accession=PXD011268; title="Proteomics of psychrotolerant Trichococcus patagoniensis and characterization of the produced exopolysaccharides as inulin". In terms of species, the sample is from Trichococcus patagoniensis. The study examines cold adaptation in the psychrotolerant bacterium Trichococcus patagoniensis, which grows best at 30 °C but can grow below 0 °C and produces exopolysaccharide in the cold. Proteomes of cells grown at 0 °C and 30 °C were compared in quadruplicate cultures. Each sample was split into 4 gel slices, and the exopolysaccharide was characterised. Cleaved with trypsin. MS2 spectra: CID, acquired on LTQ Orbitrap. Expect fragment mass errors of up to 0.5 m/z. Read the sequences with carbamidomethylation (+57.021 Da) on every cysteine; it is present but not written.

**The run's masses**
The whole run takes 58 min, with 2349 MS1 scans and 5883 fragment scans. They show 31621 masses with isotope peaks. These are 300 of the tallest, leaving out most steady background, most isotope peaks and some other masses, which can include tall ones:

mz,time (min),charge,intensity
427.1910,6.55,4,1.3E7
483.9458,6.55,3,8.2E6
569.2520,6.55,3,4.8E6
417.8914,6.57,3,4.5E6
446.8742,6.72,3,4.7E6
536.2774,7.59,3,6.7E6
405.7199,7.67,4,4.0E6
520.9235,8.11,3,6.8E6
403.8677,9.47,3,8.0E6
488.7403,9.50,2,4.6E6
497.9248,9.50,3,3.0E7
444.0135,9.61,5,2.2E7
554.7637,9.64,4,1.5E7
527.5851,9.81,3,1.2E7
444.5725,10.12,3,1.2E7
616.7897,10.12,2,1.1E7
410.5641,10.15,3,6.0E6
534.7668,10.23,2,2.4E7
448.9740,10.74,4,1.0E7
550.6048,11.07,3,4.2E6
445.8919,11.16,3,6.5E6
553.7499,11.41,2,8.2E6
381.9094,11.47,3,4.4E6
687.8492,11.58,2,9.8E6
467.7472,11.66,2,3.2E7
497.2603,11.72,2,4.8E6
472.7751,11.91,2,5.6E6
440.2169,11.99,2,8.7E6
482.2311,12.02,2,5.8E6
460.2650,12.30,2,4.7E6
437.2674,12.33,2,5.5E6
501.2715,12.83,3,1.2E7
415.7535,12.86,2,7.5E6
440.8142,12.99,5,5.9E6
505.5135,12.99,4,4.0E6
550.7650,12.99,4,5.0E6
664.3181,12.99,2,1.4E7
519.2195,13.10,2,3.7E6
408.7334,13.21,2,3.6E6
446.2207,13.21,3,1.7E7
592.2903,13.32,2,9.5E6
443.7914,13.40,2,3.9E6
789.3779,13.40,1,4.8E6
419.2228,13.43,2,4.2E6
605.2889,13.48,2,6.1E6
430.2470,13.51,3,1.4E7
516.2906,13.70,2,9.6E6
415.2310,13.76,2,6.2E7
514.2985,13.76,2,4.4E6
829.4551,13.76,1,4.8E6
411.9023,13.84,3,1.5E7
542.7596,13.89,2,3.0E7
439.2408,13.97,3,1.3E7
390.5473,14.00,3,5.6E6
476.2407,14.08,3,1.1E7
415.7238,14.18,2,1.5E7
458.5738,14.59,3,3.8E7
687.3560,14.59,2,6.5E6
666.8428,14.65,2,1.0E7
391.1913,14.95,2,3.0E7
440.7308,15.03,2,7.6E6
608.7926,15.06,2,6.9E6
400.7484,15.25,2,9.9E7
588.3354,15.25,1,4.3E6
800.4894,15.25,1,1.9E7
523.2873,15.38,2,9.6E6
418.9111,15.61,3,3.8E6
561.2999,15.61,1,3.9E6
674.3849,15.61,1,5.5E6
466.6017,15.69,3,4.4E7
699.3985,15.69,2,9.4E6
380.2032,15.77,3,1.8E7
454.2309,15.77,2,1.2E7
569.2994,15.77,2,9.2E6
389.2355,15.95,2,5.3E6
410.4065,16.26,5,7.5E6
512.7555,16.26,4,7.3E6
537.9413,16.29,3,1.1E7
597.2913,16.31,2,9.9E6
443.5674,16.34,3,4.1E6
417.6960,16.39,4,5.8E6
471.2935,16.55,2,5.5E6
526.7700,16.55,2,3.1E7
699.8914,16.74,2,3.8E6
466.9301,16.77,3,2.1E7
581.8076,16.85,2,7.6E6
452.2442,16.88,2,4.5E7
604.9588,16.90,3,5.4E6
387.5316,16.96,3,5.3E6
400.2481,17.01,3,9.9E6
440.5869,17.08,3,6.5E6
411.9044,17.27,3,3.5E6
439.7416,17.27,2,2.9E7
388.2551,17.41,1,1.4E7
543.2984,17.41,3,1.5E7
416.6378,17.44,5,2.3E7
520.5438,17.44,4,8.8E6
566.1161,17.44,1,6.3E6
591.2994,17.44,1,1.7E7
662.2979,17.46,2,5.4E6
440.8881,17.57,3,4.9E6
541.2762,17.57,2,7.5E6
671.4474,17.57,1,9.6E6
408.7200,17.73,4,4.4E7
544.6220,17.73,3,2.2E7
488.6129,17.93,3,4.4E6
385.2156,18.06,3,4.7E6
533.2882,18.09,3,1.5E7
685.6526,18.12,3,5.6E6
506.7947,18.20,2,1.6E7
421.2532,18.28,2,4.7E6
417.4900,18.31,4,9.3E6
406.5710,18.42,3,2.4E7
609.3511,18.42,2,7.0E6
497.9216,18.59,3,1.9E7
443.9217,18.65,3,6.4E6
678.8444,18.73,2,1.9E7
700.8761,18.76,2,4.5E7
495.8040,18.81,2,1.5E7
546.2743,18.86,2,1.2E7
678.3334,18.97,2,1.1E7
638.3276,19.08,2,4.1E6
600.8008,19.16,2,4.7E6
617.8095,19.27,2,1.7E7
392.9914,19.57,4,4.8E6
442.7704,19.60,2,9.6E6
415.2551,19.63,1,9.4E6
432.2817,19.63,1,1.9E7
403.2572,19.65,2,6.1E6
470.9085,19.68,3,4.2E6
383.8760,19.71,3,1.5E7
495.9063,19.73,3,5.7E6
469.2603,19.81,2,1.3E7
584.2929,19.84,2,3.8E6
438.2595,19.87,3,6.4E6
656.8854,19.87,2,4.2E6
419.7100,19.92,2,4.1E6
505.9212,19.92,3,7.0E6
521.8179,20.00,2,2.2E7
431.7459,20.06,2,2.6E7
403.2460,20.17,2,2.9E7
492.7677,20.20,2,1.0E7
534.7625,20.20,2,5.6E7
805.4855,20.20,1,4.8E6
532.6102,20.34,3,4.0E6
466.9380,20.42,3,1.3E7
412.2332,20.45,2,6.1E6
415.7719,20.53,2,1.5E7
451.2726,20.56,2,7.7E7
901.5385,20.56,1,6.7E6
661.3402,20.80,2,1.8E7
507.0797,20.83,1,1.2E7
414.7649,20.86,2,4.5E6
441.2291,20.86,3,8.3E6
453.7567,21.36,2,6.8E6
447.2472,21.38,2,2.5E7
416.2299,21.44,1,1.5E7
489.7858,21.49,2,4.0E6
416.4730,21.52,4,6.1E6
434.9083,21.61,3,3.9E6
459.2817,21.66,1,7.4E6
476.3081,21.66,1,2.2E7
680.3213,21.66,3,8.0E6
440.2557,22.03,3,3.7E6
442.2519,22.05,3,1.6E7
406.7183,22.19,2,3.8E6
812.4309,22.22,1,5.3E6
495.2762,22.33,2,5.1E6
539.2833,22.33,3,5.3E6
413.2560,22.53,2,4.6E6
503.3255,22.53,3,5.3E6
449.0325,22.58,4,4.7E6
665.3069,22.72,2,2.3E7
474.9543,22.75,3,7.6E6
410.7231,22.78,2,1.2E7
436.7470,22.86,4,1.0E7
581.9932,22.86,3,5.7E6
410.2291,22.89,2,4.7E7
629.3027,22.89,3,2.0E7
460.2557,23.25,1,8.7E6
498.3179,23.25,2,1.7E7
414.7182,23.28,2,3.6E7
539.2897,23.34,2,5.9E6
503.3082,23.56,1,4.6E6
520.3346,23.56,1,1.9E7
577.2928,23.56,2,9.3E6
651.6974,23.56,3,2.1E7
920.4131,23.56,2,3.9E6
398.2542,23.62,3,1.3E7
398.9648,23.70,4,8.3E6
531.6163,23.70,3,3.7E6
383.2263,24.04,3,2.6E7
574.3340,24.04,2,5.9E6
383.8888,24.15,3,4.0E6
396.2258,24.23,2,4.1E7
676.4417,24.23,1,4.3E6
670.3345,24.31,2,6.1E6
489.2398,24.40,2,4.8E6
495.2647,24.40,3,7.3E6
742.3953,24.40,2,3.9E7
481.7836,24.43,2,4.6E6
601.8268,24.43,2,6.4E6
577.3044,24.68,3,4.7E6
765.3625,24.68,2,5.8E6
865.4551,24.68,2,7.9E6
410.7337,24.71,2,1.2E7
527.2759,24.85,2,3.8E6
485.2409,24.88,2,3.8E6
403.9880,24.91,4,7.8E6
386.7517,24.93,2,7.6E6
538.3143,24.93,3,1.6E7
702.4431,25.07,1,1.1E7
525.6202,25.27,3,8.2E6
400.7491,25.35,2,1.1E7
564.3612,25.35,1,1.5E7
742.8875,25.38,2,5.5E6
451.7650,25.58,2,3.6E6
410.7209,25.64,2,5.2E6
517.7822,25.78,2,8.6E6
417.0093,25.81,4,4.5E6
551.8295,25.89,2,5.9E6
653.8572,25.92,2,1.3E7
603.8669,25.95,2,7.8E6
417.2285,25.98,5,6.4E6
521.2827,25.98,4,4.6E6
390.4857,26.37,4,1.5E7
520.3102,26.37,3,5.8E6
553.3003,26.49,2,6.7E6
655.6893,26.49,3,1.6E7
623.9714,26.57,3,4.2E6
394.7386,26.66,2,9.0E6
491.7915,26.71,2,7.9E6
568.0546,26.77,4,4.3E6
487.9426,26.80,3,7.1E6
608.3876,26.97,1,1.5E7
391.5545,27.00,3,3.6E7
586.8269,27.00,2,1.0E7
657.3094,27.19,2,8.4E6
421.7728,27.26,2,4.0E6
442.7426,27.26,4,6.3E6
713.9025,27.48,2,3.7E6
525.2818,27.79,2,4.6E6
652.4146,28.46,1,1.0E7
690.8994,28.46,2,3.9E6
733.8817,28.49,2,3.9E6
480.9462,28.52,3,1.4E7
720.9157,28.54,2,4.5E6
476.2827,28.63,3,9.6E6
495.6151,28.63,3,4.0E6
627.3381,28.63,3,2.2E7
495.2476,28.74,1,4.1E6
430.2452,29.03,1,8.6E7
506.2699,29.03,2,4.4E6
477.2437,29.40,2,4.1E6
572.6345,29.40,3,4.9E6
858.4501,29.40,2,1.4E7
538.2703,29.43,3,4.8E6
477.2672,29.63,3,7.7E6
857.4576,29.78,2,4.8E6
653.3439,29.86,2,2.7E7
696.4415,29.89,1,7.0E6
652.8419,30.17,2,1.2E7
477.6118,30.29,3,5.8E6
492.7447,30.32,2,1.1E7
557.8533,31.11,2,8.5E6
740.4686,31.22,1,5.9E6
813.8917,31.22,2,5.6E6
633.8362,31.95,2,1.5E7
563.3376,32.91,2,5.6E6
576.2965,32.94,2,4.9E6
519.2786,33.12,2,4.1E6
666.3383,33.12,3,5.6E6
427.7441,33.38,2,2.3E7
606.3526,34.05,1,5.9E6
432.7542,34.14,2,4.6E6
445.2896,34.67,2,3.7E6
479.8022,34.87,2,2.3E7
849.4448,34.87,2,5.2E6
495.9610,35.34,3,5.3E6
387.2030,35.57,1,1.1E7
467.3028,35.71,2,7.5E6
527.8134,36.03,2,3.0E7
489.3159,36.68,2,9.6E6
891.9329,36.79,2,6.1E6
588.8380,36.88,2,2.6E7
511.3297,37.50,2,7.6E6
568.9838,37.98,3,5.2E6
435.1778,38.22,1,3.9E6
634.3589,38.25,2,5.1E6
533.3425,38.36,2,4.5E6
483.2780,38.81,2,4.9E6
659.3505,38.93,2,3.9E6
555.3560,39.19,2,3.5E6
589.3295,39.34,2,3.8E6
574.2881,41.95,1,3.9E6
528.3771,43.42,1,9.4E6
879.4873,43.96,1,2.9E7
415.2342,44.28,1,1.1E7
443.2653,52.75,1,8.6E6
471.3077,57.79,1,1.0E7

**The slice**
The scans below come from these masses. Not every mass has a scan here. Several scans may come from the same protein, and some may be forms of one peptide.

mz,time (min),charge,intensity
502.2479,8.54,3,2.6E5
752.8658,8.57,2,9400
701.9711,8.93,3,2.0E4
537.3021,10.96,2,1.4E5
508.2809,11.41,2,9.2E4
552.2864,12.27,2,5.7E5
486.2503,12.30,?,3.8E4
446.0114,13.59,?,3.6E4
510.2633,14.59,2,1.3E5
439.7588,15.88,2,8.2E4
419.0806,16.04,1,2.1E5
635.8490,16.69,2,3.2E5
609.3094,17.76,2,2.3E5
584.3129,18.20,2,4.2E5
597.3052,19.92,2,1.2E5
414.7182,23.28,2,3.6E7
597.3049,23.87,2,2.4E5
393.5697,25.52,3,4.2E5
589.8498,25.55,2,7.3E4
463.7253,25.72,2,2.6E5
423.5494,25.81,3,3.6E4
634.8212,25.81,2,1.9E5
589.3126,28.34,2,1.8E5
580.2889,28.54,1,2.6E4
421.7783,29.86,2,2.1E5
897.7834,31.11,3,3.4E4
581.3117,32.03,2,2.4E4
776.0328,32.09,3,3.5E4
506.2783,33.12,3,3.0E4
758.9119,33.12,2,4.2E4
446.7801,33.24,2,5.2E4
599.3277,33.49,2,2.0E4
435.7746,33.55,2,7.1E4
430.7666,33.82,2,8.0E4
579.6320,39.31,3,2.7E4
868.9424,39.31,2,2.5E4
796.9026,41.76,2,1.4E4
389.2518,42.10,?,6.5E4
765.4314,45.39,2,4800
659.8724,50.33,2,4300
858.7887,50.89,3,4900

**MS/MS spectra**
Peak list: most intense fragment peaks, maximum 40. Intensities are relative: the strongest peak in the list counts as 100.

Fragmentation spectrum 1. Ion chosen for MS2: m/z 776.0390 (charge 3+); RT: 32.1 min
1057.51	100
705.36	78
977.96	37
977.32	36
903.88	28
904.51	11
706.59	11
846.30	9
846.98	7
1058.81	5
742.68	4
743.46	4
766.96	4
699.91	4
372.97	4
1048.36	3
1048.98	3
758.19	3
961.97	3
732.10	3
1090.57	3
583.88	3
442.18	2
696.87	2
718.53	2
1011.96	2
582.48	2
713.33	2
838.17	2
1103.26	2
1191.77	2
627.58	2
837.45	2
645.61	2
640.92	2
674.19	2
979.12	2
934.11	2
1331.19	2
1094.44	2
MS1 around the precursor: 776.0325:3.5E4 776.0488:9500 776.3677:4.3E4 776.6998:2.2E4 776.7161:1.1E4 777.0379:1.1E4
Explained peaks: 846.30 y16^2, 977.32 y18^2 +FD, 1057.51 y19^2 +C, 705.36 y19^3, 742.68 y20^3 +L, 372.97 b3 +VLC, 1048.98 b9, 904.51 b16^2, 1048.36 y19-H2O^2
Peptide: VLCFDEPTSALDRESSDSIGK
Match confidence: 90%
Source protein: Amino acid ABC transporter ATP-binding protein (PAAT family) (C8U37_101160, A0A2T5IR73)

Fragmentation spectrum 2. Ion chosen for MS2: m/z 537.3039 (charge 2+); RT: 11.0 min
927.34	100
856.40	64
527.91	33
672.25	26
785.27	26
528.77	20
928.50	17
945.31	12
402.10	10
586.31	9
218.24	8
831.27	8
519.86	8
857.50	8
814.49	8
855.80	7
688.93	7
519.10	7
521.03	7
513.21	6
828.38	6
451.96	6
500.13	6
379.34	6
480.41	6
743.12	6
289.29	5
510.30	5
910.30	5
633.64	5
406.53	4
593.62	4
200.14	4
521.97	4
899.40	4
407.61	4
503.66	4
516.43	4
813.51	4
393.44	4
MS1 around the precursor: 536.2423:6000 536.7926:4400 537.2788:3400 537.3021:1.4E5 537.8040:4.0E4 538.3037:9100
Explained peaks: 218.24 y2 +AK, 402.10 y4 +LA, 672.25 b6, 785.27 b7 +L, 856.40 b8 +A, 927.34 b9 +A, 200.14 y2-H2O, 513.21 y5-H2O, 910.30 b9-NH3, 828.38 a8, 899.40 a9, 527.91 parent-H2O^2, 857.50 b8 iso1, 928.50 b9 iso1
Peptide: LGSREELAAK
Match confidence: 99%
Source protein: Amino acid ABC transporter ATP-binding protein (PAAT family) (C8U37_101160, A0A2T5IR73)

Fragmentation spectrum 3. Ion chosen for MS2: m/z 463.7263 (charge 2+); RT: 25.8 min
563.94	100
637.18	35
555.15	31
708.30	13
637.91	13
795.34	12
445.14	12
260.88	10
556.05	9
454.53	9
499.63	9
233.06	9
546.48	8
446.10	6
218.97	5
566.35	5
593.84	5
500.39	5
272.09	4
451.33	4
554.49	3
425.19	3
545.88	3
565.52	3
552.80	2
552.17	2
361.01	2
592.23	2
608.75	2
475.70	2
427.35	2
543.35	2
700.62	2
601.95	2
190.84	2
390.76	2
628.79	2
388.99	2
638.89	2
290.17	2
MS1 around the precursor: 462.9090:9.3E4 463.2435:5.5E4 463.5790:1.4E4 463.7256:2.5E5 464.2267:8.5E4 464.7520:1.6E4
Explained peaks: 451.33 y3 +YLR, 566.35 y4 +D, 637.18 y5 +A, 708.30 y6 +A, 795.34 y7 +S, 218.97 b2 +MS, 361.01 b4 +AA, 272.09 b3-H2O, 454.53 parent-H2O^2
Peptide: MSAADYLR
Match confidence: 99%
Source protein: Methionyl-tRNA formyltransferase (fmt, A0A2T5IRG2)

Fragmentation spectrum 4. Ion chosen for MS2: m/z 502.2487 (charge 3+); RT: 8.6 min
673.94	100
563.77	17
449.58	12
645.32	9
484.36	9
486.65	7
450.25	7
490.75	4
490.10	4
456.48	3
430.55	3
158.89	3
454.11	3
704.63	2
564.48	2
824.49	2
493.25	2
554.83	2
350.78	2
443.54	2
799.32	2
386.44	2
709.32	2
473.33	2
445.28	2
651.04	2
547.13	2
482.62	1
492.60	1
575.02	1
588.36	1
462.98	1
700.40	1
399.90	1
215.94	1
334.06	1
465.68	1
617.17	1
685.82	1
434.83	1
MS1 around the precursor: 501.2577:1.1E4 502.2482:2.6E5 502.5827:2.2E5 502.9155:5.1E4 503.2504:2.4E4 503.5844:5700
Explained peaks: 450.25 y7^2, 563.77 y9^2 +QV, 645.32 y10^2 +Y, 673.94 y11^2 +G, 449.58 y11^3, 158.89 b2 +SA, 490.75 y8-H2O^2, 554.83 y9-H2O^2, 490.10 b5-NH3
Peptide: SAGYQVNTTHRDR
Match confidence: 90%
Source protein: UPF0042 nucleotide-binding protein (C8U37_106123, A0A2T5IME8)

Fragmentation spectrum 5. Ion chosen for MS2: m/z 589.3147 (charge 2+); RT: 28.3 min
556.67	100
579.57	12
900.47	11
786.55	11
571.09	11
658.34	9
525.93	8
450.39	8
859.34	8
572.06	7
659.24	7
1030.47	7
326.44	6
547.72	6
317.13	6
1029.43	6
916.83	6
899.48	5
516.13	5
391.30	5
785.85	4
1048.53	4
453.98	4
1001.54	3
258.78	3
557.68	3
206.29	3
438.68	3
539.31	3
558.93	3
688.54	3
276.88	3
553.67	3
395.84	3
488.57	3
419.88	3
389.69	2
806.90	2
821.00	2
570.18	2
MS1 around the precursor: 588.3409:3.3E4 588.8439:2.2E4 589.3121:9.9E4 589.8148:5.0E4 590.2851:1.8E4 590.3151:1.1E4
Explained peaks: 1030.47 y9, 786.55 b7-H2O, 900.47 b8-NH3 or y8-NH3
Peptide: M(+15.99)LLNAMNINK
Match confidence: 25%
Lower-ranked matches: MLLNAM(+15.99)NINK, probability 15%; anything else, probability 60%
Positional isomers that this scan does not fully resolve.
Source protein: Amino acid ABC transporter ATP-binding protein (PAAT family) (C8U37_101160, A0A2T5IR73), if the peptide is right

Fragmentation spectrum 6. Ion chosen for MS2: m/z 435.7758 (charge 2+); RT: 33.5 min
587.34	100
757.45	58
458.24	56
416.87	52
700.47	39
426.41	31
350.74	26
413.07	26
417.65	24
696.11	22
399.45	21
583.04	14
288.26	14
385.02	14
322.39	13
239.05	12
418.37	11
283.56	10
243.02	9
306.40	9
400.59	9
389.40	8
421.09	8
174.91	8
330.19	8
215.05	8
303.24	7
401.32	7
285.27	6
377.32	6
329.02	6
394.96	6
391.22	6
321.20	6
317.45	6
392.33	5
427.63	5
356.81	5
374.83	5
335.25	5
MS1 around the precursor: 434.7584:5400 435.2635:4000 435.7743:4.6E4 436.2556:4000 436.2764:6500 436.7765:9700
Explained peaks: 174.91 y1 +R, 288.26 y2 +I, 401.32 y3 +I, 458.24 y4 +G, 587.34 y5 +E, 700.47 y6 +I, 350.74 y6^2, 757.45 y7 +G, 413.07 b4, 583.04 b6 +GI, 426.41 parent-H2O^2
Peptide: IGIEGIIR
Match confidence: 99%
Source protein: Uridine phosphorylase (C8U37_1287, A0A2T5I9H7)

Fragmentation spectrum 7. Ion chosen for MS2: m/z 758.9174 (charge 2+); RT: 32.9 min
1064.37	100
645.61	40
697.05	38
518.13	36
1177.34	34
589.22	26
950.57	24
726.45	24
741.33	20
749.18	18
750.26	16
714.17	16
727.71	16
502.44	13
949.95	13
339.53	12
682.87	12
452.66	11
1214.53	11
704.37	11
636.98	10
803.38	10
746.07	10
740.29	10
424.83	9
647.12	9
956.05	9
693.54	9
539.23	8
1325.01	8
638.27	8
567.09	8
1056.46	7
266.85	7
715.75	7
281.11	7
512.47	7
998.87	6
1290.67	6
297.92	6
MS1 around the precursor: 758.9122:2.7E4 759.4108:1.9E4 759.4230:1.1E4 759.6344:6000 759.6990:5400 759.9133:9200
Explained peaks: 518.13 y5, 746.07 y7 +DL, 803.38 y8 +G, 950.57 y9 +M(+15.99), 1064.37 y10 +N, 1177.34 y11 +L, 589.22 y11^2, 1290.67 y12 +I, 645.61 y12^2, 567.09 b5, 714.17 b6 +M(+15.99), 1214.53 b11, 636.98 y12-H2O^2, 539.23 a5
Peptide: ILILNM(+15.99)GDLTNGAR
Match confidence: 99%
Source protein: Amino acid/amide ABC transporter membrane protein 2 (HAAT family) (C8U37_106107, A0A2T5IMD2)

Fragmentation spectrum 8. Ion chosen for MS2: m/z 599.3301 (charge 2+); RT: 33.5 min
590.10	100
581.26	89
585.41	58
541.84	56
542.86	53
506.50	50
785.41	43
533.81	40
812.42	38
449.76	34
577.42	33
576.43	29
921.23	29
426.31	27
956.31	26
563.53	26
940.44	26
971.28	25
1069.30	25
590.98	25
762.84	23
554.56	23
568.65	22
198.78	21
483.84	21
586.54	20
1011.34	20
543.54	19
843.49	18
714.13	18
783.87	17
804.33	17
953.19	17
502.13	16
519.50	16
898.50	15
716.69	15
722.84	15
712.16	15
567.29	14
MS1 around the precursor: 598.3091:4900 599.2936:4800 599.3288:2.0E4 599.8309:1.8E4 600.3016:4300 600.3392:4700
Explained peaks: no ion series assigned
Peptide: unassigned

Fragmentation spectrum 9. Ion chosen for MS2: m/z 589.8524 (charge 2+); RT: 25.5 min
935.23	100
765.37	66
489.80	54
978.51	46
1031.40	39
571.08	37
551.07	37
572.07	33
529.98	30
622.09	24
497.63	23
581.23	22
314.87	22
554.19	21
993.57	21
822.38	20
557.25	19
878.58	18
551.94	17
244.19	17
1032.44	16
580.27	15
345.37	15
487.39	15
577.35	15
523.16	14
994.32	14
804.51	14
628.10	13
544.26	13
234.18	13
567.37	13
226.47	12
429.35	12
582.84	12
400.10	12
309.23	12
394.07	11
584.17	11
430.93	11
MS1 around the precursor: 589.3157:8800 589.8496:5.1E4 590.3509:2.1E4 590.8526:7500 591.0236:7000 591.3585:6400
Explained peaks: 244.19 y2 +PK, 557.25 y5 +SLL, 628.10 y6 +A, 765.37 y7 +H, 978.51 y9 +NV, 489.80 y9^2, 551.07 b5, 622.09 b6 +A, 822.38 b8 +SL, 935.23 b9 +L, 314.87 b3 or y6^2, 551.94 b5 iso1
Peptide: SINVHASLLPK
Match confidence: 99%
Source protein: Methionyl-tRNA formyltransferase (fmt, A0A2T5IRG2)

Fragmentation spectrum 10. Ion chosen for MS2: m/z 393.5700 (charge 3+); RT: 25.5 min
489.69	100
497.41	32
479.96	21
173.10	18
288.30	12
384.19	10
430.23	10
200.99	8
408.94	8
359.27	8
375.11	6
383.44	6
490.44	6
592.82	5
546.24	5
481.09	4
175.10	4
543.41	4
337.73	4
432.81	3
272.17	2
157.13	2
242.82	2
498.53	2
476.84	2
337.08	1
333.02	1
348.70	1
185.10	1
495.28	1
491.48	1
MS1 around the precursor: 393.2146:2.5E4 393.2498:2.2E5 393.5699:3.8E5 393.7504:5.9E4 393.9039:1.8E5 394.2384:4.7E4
Explained peaks: 383.44 y7^2, 432.81 y8^2 +V, 489.69 y9^2 +N, 546.24 y10^2 +I, 200.99 b2 +SI, 173.10 a2
Peptide: SINVHASLLPK
Match confidence: 90%
Source protein: Methionyl-tRNA formyltransferase (fmt, A0A2T5IRG2)

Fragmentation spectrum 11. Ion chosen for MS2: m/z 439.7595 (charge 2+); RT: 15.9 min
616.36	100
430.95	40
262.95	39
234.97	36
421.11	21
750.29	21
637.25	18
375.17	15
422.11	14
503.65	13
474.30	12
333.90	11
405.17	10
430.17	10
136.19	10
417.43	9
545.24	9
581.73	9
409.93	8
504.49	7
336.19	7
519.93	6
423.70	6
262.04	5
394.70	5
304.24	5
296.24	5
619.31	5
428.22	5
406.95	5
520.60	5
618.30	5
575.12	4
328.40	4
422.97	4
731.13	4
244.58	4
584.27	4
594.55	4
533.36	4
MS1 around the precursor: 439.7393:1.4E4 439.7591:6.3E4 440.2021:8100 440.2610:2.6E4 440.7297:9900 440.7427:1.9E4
Explained peaks: 375.17 y3 +VTR, 474.30 y4 +V, 545.24 y5 +A, 616.36 y6 +A, 262.95 b2 +YV, 405.17 b4 +AA, 234.97 a2, 430.95 parent-H2O^2
Peptide: YVAAVVTR
Match confidence: 98%
Source protein: Putative YigZ family protein (C8U37_106167, A0A2T5IMK4)

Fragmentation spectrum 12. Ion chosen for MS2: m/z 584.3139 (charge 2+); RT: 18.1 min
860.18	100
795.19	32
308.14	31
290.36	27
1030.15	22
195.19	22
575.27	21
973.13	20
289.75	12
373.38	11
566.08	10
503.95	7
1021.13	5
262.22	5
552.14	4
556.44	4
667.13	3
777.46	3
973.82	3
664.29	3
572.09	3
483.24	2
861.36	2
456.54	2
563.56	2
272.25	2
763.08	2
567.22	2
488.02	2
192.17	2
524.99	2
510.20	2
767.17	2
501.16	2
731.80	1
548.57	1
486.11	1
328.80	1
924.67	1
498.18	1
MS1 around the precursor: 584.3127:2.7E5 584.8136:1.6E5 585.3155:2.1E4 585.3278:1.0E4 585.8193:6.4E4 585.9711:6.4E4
Explained peaks: 501.16 y4, 664.29 y5 +Y, 763.08 y6 +V, 860.18 y7 +P, 973.13 y8 +L, 1030.15 y9 +G, 195.19 b2 +HG, 308.14 b3 +L, 503.95 b5 +PV, 667.13 b6 +Y, 795.19 b7 +Q, 1021.13 b9 +PE, 483.24 y4-H2O, 289.75 b3-H2O, 486.11 b5-H2O, 575.27 parent-H2O^2, 861.36 y7 iso1
Peptide: HGLPVYQPEK
Match confidence: 99%
Source protein: Methionyl-tRNA formyltransferase (fmt, A0A2T5IRG2)

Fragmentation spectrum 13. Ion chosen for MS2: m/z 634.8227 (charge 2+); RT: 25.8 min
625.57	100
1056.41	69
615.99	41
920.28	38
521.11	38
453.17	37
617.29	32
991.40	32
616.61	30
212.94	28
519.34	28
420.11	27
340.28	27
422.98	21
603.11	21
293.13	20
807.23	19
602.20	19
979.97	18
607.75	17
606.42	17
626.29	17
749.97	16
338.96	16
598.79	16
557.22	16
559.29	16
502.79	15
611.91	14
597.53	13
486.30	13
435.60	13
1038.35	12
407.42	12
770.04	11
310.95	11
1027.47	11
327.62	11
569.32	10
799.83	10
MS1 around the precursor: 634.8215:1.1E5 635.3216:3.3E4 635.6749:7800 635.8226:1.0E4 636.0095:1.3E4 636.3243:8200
Explained peaks: 420.11 y3 +MNR, 519.34 y4 +V, 1056.41 y9, 212.94 b2 +IV, 603.11 b6, 1038.35 y9-H2O, 625.57 parent-H2O^2
Peptide: IVSSSEFVMNR
Match confidence: 90%
Source protein: Amino acid ABC transporter ATP-binding protein (PAAT family) (C8U37_101160, A0A2T5IR73)

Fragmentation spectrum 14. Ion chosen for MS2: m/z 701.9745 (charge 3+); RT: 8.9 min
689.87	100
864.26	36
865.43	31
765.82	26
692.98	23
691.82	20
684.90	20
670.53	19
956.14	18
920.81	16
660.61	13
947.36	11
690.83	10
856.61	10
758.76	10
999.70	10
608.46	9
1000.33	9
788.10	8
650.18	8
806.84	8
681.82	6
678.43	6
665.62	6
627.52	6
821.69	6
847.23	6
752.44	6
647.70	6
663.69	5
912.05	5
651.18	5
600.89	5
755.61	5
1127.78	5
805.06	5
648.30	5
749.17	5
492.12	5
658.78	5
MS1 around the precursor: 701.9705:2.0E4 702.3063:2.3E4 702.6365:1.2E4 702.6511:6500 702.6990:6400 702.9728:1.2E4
Explained peaks: 492.12 y5, 752.44 y15^2, 627.52 b12^2, 806.84 b16^2, 864.26 b17^2 +D, 856.61 y17-H2O^2, 947.36 b19-H2O^2
Peptide: SASEPEPNKPSESGQSDPSSS
Match confidence: 90%
Source protein: DNA repair protein RecO (recO, A0A2T5IKA9)

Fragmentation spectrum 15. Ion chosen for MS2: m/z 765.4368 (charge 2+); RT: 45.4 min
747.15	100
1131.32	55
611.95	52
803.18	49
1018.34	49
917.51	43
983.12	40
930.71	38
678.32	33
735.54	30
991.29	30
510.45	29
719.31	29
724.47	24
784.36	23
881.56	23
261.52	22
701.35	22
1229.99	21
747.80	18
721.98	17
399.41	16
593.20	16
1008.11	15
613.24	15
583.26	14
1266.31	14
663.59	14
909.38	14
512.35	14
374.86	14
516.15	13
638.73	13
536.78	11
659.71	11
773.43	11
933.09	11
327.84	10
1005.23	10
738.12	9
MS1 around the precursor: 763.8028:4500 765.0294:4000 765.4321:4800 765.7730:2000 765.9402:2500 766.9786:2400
Explained peaks: 374.86 y3 +EVK, 593.20 y5 +AF, 803.18 y7 +PL, 917.51 y8 +N, 1018.34 y9 +T, 1131.32 y10 +L, 512.35 b5, 613.24 b6 +T, 991.29 b10-NH3, 909.38 a9
Peptide: EGIVLTNPLAFEVK
Match confidence: 99%
Source protein: BglG family transcriptional antiterminator (C8U37_11913, A0A2T5IDT3)

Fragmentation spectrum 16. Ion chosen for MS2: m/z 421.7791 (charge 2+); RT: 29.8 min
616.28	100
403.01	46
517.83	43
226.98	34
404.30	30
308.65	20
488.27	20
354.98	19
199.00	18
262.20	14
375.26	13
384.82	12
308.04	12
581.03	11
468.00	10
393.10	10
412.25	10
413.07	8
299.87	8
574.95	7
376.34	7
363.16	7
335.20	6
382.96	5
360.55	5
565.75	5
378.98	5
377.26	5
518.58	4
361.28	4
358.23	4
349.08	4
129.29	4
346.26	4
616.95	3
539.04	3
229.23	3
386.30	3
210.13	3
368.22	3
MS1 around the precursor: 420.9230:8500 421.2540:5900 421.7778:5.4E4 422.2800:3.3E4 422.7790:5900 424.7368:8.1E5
Explained peaks: 262.20 y2 +SR, 375.26 y3 +L, 488.27 y4 +L, 616.28 y5 +Q, 308.65 y5^2, 226.98 b2 +II, 354.98 b3 +Q, 468.00 b4 +L, 581.03 b5 +L, 199.00 a2
Peptide: IIQLLSR
Match confidence: 95%
Source protein: Putative transcriptional regulator (C8U37_12018, A0A2T5ID83)

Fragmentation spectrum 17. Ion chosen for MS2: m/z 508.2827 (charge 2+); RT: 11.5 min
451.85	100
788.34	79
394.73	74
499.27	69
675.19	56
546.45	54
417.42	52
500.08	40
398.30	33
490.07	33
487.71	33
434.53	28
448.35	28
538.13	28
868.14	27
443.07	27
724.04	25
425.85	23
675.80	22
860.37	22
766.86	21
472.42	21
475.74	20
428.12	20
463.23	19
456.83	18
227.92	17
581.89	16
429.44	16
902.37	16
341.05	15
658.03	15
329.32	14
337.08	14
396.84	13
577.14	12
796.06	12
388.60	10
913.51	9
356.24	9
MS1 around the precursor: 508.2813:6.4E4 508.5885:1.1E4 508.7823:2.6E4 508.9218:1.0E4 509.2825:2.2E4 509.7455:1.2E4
Explained peaks: 417.42 y3 +KNR, 546.45 y4 +E, 675.19 y5 +E, 788.34 y6 +L, 394.73 y6^2, 902.37 y7 +N, 451.85 y7^2, 499.27 parent-H2O^2
Peptide: INLEEKNR
Match confidence: 99%
Source protein: Adenylosuccinate synthetase (purA, A0A2T5IIK4)

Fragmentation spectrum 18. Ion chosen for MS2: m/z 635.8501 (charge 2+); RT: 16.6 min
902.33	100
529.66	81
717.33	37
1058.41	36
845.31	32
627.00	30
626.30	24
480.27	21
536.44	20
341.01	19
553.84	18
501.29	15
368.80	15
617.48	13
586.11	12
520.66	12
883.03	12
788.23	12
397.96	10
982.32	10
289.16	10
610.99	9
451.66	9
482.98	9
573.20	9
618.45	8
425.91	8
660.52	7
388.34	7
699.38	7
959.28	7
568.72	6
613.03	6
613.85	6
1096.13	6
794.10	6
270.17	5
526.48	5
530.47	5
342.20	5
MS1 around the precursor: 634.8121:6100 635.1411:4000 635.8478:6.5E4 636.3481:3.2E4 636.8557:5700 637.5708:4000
Explained peaks: 289.16 y2 +NR, 573.20 y5 +NAV, 717.33 y7 +GS, 788.23 y8 +A, 845.31 y9 +G, 902.33 y10 +G, 451.66 y10^2, 501.29 y11^2 +V, 1058.41 y12 +G, 529.66 y12^2, 586.11 y13^2 +I, 270.17 b3 +VIG, 425.91 b5 +VG, 482.98 b6 +G, 610.99 b8 +AG, 982.32 b12, 699.38 y7-H2O, 520.66 y12-H2O^2, 794.10 b10-H2O, 341.01 a4, 627.00 parent-H2O^2
Peptide: VIGVGGAGSNAVNR
Match confidence: 99%
Source protein: Cell division protein FtsZ (ftsZ, A0A2T5IR51)

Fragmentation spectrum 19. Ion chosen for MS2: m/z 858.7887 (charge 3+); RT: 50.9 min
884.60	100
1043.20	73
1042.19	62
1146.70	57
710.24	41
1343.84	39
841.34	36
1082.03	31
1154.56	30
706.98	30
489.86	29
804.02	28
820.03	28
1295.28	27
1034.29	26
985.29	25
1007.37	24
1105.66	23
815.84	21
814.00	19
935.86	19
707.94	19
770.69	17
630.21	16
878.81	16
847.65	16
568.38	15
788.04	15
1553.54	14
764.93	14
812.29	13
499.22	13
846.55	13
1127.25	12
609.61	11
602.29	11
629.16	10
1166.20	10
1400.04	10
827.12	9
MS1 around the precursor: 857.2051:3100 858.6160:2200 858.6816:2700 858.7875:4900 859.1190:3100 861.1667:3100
Explained peaks: no ion series assigned
Peptide: no confident match

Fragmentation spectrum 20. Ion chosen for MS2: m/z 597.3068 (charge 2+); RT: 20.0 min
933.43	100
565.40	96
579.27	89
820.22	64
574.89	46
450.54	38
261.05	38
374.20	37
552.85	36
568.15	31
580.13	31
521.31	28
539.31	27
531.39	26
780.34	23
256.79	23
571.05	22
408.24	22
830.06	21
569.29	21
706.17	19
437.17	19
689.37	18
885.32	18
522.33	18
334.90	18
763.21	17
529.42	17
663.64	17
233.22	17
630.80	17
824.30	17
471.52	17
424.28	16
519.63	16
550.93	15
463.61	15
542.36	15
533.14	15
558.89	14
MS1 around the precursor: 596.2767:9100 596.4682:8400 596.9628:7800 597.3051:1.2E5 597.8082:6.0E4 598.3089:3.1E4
Explained peaks: 820.22 y7, 933.43 y8 +L, 233.22 a2, 261.05 y2 or b2, 374.20 y3 or b3, 689.37 b6-NH3 or y6-NH3, 706.17 b6 or y6
Peptide: M(+15.99)LLNAM(+15.99)NINK
Match confidence: 99%
Source protein: Amino acid ABC transporter ATP-binding protein (PAAT family) (C8U37_101160, A0A2T5IR73)

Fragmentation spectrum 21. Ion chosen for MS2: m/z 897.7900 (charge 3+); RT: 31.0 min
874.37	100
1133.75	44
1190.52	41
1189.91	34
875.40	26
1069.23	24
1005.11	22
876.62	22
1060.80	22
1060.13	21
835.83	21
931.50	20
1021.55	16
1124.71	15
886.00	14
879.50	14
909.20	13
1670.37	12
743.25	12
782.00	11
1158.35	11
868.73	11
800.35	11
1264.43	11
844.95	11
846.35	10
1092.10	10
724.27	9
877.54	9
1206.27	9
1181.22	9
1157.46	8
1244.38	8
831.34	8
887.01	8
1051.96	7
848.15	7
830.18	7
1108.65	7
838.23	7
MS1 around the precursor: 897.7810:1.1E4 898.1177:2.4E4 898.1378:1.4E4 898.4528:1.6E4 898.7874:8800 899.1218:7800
Explained peaks: 874.37 y9, 1021.55 y10 +M(+15.99), 1206.27 y12 +NA, 724.27 y14^2 +KL, 782.00 y15^2 +D, 846.35 y16^2 +E, 931.50 y18^2 +GL, 1005.11 y19^2 +M(+15.99), 1069.23 y20^2 +Q, 1133.75 y21^2 +E, 1190.52 y22^2 +L, 831.34 y23^3 +L, 830.18 b8, 1244.38 b12, 743.25 b14^2 +KL, 800.35 b15^2 +N, 835.83 b16^2 +A, 909.20 b17^2 +M(+15.99), 1051.96 b20^2 +PST, 1108.65 b21^2 +L, 1060.13 y20-H2O^2, 1124.71 y21-H2O^2, 875.40 y9 iso1
Peptide: AAGLLEQM(+15.99)GLEDKLNAM(+15.99)PSTLSGGQK
Match confidence: 99%
Source protein: Amino acid ABC transporter ATP-binding protein (PAAT family) (C8U37_101160, A0A2T5IR73)

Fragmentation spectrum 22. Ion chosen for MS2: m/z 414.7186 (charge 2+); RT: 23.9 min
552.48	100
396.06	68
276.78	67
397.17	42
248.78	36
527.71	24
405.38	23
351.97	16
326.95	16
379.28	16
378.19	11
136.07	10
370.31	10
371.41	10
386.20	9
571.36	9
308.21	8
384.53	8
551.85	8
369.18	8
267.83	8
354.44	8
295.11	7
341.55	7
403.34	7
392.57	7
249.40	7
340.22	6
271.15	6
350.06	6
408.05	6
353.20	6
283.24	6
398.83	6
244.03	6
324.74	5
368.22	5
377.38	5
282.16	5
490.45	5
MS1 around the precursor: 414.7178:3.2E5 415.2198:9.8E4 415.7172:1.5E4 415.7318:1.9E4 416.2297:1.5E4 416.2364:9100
Explained peaks: no ion series assigned
Peptide: no confident match

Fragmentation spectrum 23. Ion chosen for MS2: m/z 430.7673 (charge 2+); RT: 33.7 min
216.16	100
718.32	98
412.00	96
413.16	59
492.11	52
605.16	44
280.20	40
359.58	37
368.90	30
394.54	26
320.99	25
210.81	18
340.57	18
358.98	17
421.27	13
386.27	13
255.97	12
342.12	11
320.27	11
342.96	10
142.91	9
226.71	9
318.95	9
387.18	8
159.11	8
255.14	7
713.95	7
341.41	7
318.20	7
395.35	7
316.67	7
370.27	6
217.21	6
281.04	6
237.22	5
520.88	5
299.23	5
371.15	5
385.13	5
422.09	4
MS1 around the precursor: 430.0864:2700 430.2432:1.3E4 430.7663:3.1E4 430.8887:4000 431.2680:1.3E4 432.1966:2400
Explained peaks: 492.11 y4, 605.16 y5 +L, 718.32 y6 +L, 359.58 y6^2, 142.91 b2 +AA, 255.97 b3 +L, 386.27 y7-H2O^2
Peptide: AALLPFTK
Match confidence: 99%
Source protein: DNA repair protein RecO (recO, A0A2T5IKA9)

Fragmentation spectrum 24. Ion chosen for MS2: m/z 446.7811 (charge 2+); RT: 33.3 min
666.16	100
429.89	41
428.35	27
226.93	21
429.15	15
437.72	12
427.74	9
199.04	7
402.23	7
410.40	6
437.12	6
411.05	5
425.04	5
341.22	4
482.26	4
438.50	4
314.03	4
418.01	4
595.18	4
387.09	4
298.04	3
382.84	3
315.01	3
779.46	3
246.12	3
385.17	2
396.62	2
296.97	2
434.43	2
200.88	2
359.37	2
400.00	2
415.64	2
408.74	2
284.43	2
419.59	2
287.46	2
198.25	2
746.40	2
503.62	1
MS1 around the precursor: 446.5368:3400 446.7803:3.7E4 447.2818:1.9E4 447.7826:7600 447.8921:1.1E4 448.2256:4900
Explained peaks: 482.26 y4, 595.18 y5 +L, 666.16 y6 +A, 779.46 y7 +I, 226.93 b2 +II, 411.05 b4 +AL, 199.04 a2, 437.72 parent-H2O^2
Peptide: IIALTSFK
Match confidence: 98%
Source protein: RpiR family transcriptional regulator (C8U37_12144, A0A2T5ICS1)

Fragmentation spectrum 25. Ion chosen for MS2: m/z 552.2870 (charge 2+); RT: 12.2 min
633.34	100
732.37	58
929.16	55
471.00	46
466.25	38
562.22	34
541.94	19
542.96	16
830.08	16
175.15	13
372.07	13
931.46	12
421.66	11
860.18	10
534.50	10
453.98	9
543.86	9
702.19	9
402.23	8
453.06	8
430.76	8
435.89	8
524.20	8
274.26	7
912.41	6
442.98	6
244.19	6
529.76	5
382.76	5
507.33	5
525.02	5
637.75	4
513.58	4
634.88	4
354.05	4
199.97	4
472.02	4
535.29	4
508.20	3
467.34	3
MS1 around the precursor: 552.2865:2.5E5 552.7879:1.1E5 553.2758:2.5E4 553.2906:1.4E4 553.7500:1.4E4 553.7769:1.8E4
Explained peaks: 175.15 y1 +R, 274.26 y2 +V, 402.23 y3 +Q, 562.22 y4 +C, 633.34 y5 +A, 732.37 y6 +V, 860.18 y7 +Q, 430.76 y7^2, 931.46 y8 +A, 466.25 y8^2, 244.19 b3 +TAA, 372.07 b4 +Q, 471.00 b5 +V, 702.19 b7 +AC, 830.08 b8 +Q, 929.16 b9 +V, 354.05 b4-H2O, 453.06 b5-H2O, 453.98 b5-NH3, 524.20 b6-H2O, 912.41 b9-NH3, 472.02 b5 iso1
Peptide: TAAQVACQVR
Match confidence: 99%
Source protein: Methionyl-tRNA formyltransferase (fmt, A0A2T5IRG2)

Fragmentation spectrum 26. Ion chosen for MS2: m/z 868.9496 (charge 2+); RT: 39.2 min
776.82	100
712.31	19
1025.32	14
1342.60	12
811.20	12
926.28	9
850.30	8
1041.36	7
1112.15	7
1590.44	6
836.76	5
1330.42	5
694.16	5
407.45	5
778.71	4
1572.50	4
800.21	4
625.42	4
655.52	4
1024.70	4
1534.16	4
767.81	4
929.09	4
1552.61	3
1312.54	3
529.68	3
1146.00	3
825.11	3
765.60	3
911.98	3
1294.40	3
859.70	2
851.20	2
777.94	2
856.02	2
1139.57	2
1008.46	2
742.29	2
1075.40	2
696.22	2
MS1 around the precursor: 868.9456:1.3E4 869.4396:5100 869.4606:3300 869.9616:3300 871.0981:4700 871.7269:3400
Explained peaks: 712.31 y6, 1041.36 y9 +DDV, 1342.60 y12 +TEA, 1552.61 y14 +PI, 776.82 y14^2, 625.42 b6, 696.22 b7 +A, 1025.32 b10 +DDV, 1330.42 b13 +GTM(+15.99), 1590.44 b15 +FL, 694.16 y6-H2O, 1312.54 b13-H2O, 1572.50 b15-H2O, 811.20 y7 or b8, 926.28 y8 or b9, 859.70 parent-H2O^2
Peptide: AIPITEADDVGTM(+15.99)FLK
Match confidence: 99%
Source protein: Methionyl-tRNA formyltransferase (fmt, A0A2T5IRG2)

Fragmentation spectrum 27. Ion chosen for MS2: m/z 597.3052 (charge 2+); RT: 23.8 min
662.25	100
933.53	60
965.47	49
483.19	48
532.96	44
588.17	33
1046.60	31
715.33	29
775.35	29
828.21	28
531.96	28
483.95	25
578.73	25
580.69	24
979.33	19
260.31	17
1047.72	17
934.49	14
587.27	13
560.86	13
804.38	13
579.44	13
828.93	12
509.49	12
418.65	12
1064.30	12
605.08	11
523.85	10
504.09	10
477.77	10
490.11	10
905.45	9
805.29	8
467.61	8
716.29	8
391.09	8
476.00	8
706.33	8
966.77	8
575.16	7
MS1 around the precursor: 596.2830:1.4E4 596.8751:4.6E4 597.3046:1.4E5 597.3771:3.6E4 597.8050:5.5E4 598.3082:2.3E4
Explained peaks: 933.53 y8, 467.61 y8^2, 1046.60 y9 +L, 523.85 y9^2, 588.17 parent-H2O^2, 934.49 y8 iso1, 1047.72 y9 iso1
Peptide: M(+15.99)LLNAM(+15.99)NINK
Match confidence: 75%
Lower-ranked matches: anything else, probability 25%
Source protein: Amino acid ABC transporter ATP-binding protein (PAAT family) (C8U37_101160, A0A2T5IR73), if the peptide is right

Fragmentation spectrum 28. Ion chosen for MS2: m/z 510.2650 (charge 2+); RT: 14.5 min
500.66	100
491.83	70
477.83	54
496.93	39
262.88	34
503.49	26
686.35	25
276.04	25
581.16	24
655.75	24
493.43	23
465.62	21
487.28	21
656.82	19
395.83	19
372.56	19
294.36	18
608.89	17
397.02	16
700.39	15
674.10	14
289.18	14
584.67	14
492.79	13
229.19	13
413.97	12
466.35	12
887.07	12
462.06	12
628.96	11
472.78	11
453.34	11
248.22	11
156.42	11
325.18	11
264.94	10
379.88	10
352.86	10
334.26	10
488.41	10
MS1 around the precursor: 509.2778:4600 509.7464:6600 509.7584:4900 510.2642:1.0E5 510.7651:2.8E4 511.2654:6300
Explained peaks: 686.35 y7, 262.88 b2 +M(+15.99)D, 462.06 b5 +AGA, 674.10 b7 +VL
Peptide: M(+15.99)DAGAVLAQK
Match confidence: 90%
Source protein: Methionyl-tRNA formyltransferase (fmt, A0A2T5IRG2)

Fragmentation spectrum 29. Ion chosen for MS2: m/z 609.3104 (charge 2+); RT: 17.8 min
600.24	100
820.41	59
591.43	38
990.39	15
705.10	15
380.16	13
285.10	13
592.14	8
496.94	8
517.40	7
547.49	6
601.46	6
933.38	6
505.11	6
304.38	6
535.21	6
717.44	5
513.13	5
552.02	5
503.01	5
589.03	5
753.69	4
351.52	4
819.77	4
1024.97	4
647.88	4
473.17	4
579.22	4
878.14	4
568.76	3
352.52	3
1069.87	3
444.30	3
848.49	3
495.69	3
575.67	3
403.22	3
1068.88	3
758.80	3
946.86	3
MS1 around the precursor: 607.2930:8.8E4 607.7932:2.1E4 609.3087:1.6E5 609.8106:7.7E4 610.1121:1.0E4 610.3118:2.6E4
Explained peaks: 403.22 y3 +VER, 517.40 y4 +N, 705.10 y6 +TS, 820.41 y7 +D, 933.38 y8 +I, 990.39 y9 +G, 495.69 y9^2, 285.10 b3 +ING, 513.13 b5 +ID, 380.16 b4-H2O, 600.24 parent-H2O^2
Peptide: INGIDTSNVER
Match confidence: 99%
Source protein: Ribokinase (rbsK, A0A2T5INJ7)

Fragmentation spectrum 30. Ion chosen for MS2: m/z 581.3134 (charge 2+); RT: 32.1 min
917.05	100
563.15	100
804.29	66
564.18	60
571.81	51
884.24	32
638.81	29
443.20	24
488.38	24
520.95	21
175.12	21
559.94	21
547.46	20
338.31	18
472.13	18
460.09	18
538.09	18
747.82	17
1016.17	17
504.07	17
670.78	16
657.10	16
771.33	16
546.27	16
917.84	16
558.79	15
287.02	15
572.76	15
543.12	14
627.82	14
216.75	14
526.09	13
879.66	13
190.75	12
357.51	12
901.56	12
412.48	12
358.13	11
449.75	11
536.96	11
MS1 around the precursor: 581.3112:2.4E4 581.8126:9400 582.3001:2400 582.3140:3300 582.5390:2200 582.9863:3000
Explained peaks: 488.38 y4, 804.29 y7 +NAM, 917.05 y8 +L, 358.13 b3 +MLL, 472.13 b4 +N, 543.12 b5 +A, 901.56 b8 +MNI, 526.09 b5-NH3, 657.10 b6-NH3, 771.33 b7-NH3, 571.81 parent-H2O^2
Peptide: MLLNAMNINK
Match confidence: 99%
Source protein: Amino acid ABC transporter ATP-binding protein (PAAT family) (C8U37_101160, A0A2T5IR73)

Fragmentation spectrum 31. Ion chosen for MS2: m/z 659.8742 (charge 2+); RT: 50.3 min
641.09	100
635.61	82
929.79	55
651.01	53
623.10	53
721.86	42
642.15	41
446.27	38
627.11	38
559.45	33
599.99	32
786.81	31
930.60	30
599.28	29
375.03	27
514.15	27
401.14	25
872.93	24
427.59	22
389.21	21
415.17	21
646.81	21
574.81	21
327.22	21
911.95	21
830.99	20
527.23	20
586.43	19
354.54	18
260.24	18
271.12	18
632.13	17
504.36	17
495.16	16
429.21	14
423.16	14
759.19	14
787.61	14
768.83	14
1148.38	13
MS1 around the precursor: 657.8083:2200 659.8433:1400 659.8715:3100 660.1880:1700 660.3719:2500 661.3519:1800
Explained peaks: 389.21 y3 +NQK, 446.27 y4 +G, 559.45 y5 +L, 574.81 y10^2, 429.21 y4-NH3, 401.14 b4-H2O, 514.15 b5-H2O, 504.36 a5, 651.01 parent-H2O^2
Peptide: GITFLDLLGNQK
Match confidence: 90%
Source protein: Adapter protein MecA (mecA, A0A2T5IQZ6)

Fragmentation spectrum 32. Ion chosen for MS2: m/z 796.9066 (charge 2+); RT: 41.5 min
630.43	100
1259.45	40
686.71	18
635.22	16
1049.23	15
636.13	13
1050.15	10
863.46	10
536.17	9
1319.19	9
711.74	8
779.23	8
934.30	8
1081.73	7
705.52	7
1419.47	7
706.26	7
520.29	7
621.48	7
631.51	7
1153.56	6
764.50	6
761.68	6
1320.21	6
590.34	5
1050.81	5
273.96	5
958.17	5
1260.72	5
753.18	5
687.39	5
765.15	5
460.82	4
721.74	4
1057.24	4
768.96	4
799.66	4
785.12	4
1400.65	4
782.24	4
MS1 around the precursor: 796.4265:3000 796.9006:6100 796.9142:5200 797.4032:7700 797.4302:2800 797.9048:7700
Explained peaks: 273.96 y2 +VR, 536.17 y4 +M(+15.99)D, 635.22 y5 +V, 863.46 y7 +DI, 934.30 y8 +A, 1049.23 y9 +D, 1259.45 y11 +PI, 630.43 y11^2, 686.71 y12^2 +L, 958.17 b9, 1057.24 b10 +V, 1319.19 b12 +M(+15.99)D, 706.26 y13-H2O^2, 1400.65 b13-H2O, 1050.15 y9 iso1, 1320.21 b12 iso1
Peptide: YGLPIDADIVM(+15.99)DVR
Match confidence: 99%
Source protein: UPF0042 nucleotide-binding protein (C8U37_106123, A0A2T5IME8)

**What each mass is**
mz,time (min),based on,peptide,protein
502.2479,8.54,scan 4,SAGYQVNTTHRDR,UPF0042 nucleotide-binding protein (A0A2T5IME8)
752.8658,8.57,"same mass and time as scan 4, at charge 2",SAGYQVNTTHRDR,UPF0042 nucleotide-binding protein (A0A2T5IME8)
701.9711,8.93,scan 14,SASEPEPNKPSESGQSDPSSS,recO
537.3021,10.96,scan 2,LGSREELAAK,Amino acid ABC transporter ATP-binding protein (PAAT family) (A0A2T5IR73)
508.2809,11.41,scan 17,INLEEKNR,purA
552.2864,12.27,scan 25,TAAQVACQVR,fmt
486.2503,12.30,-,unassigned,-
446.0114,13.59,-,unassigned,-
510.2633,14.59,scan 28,M(+15.99)DAGAVLAQK,fmt
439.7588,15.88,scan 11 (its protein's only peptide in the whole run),YVAAVVTR,Putative YigZ family protein (A0A2T5IMK4) (rests on one peptide)
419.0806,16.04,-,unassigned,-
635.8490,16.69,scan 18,VIGVGGAGSNAVNR,ftsZ
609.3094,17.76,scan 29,INGIDTSNVER,rbsK
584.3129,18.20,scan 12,HGLPVYQPEK,fmt
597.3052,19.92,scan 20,M(+15.99)LLNAM(+15.99)NINK,Amino acid ABC transporter ATP-binding protein (PAAT family) (A0A2T5IR73)
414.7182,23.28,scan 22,unassigned,-
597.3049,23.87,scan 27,M(+15.99)LLNAM(+15.99)NINK (uncertain),"Amino acid ABC transporter ATP-binding protein (PAAT family) (A0A2T5IR73), if the peptide is right"
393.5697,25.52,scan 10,SINVHASLLPK,fmt
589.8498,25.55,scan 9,SINVHASLLPK,fmt
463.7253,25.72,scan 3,MSAADYLR,fmt
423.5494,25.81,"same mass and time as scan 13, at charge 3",IVSSSEFVMNR,Amino acid ABC transporter ATP-binding protein (PAAT family) (A0A2T5IR73)
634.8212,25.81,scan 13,IVSSSEFVMNR,Amino acid ABC transporter ATP-binding protein (PAAT family) (A0A2T5IR73)
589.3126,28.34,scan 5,M(+15.99)LLNAMNINK (only a guess),"Amino acid ABC transporter ATP-binding protein (PAAT family) (A0A2T5IR73), if the peptide is right"
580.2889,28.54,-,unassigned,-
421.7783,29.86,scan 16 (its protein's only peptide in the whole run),IIQLLSR,Putative transcriptional regulator (A0A2T5ID83) (rests on one peptide)
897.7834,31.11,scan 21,AAGLLEQM(+15.99)GLEDKLNAM(+15.99)PSTLSGGQK,Amino acid ABC transporter ATP-binding protein (PAAT family) (A0A2T5IR73)
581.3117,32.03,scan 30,MLLNAMNINK,Amino acid ABC transporter ATP-binding protein (PAAT family) (A0A2T5IR73)
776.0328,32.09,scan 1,VLCFDEPTSALDRESSDSIGK,Amino acid ABC transporter ATP-binding protein (PAAT family) (A0A2T5IR73)
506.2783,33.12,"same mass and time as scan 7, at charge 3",ILILNM(+15.99)GDLTNGAR,Amino acid/amide ABC transporter membrane protein 2 (HAAT family) (A0A2T5IMD2)
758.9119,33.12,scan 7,ILILNM(+15.99)GDLTNGAR,Amino acid/amide ABC transporter membrane protein 2 (HAAT family) (A0A2T5IMD2)
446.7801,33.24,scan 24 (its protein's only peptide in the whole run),IIALTSFK,RpiR family transcriptional regulator (A0A2T5ICS1) (rests on one peptide)
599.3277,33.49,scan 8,unassigned,-
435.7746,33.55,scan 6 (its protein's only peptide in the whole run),IGIEGIIR,Uridine phosphorylase (A0A2T5I9H7) (rests on one peptide)
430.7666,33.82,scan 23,AALLPFTK,recO
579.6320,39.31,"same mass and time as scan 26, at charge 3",AIPITEADDVGTM(+15.99)FLK,fmt
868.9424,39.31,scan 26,AIPITEADDVGTM(+15.99)FLK,fmt
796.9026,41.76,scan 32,YGLPIDADIVM(+15.99)DVR,UPF0042 nucleotide-binding protein (A0A2T5IME8)
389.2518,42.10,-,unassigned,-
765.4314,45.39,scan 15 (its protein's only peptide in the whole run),EGIVLTNPLAFEVK,BglG family transcriptional antiterminator (A0A2T5IDT3) (rests on one peptide)
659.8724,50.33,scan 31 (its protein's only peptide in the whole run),GITFLDLLGNQK,mecA (rests on one peptide)
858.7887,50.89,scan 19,unassigned,-

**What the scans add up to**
- Scans 1, 2, 13, 20, 21 and 30: 5 peptides of Amino acid ABC transporter ATP-binding protein (PAAT family) (C8U37_101160, A0A2T5IR73). These scans cover residues 1-10, 117-152, 167-187 and 216-226 of its 226 residues. Scans 5 and 27 may belong here too.
- Scans 3, 9, 10, 12, 25, 26 and 28: 6 peptides of Methionyl-tRNA formyltransferase (fmt, A0A2T5IRG2). These scans cover residues 56-65, 104-114, 143-168, 217-226 and 293-300 of its 317 residues.
- Scans 4 and 32: 2 peptides of UPF0042 nucleotide-binding protein (C8U37_106123, A0A2T5IME8). These scans cover residues 178-191 and 274-286 of its 296 residues.
- Scans 14 and 23: 2 peptides of DNA repair protein RecO (recO, A0A2T5IKA9). These scans cover residues 50-57 and 259-279 of its 279 residues.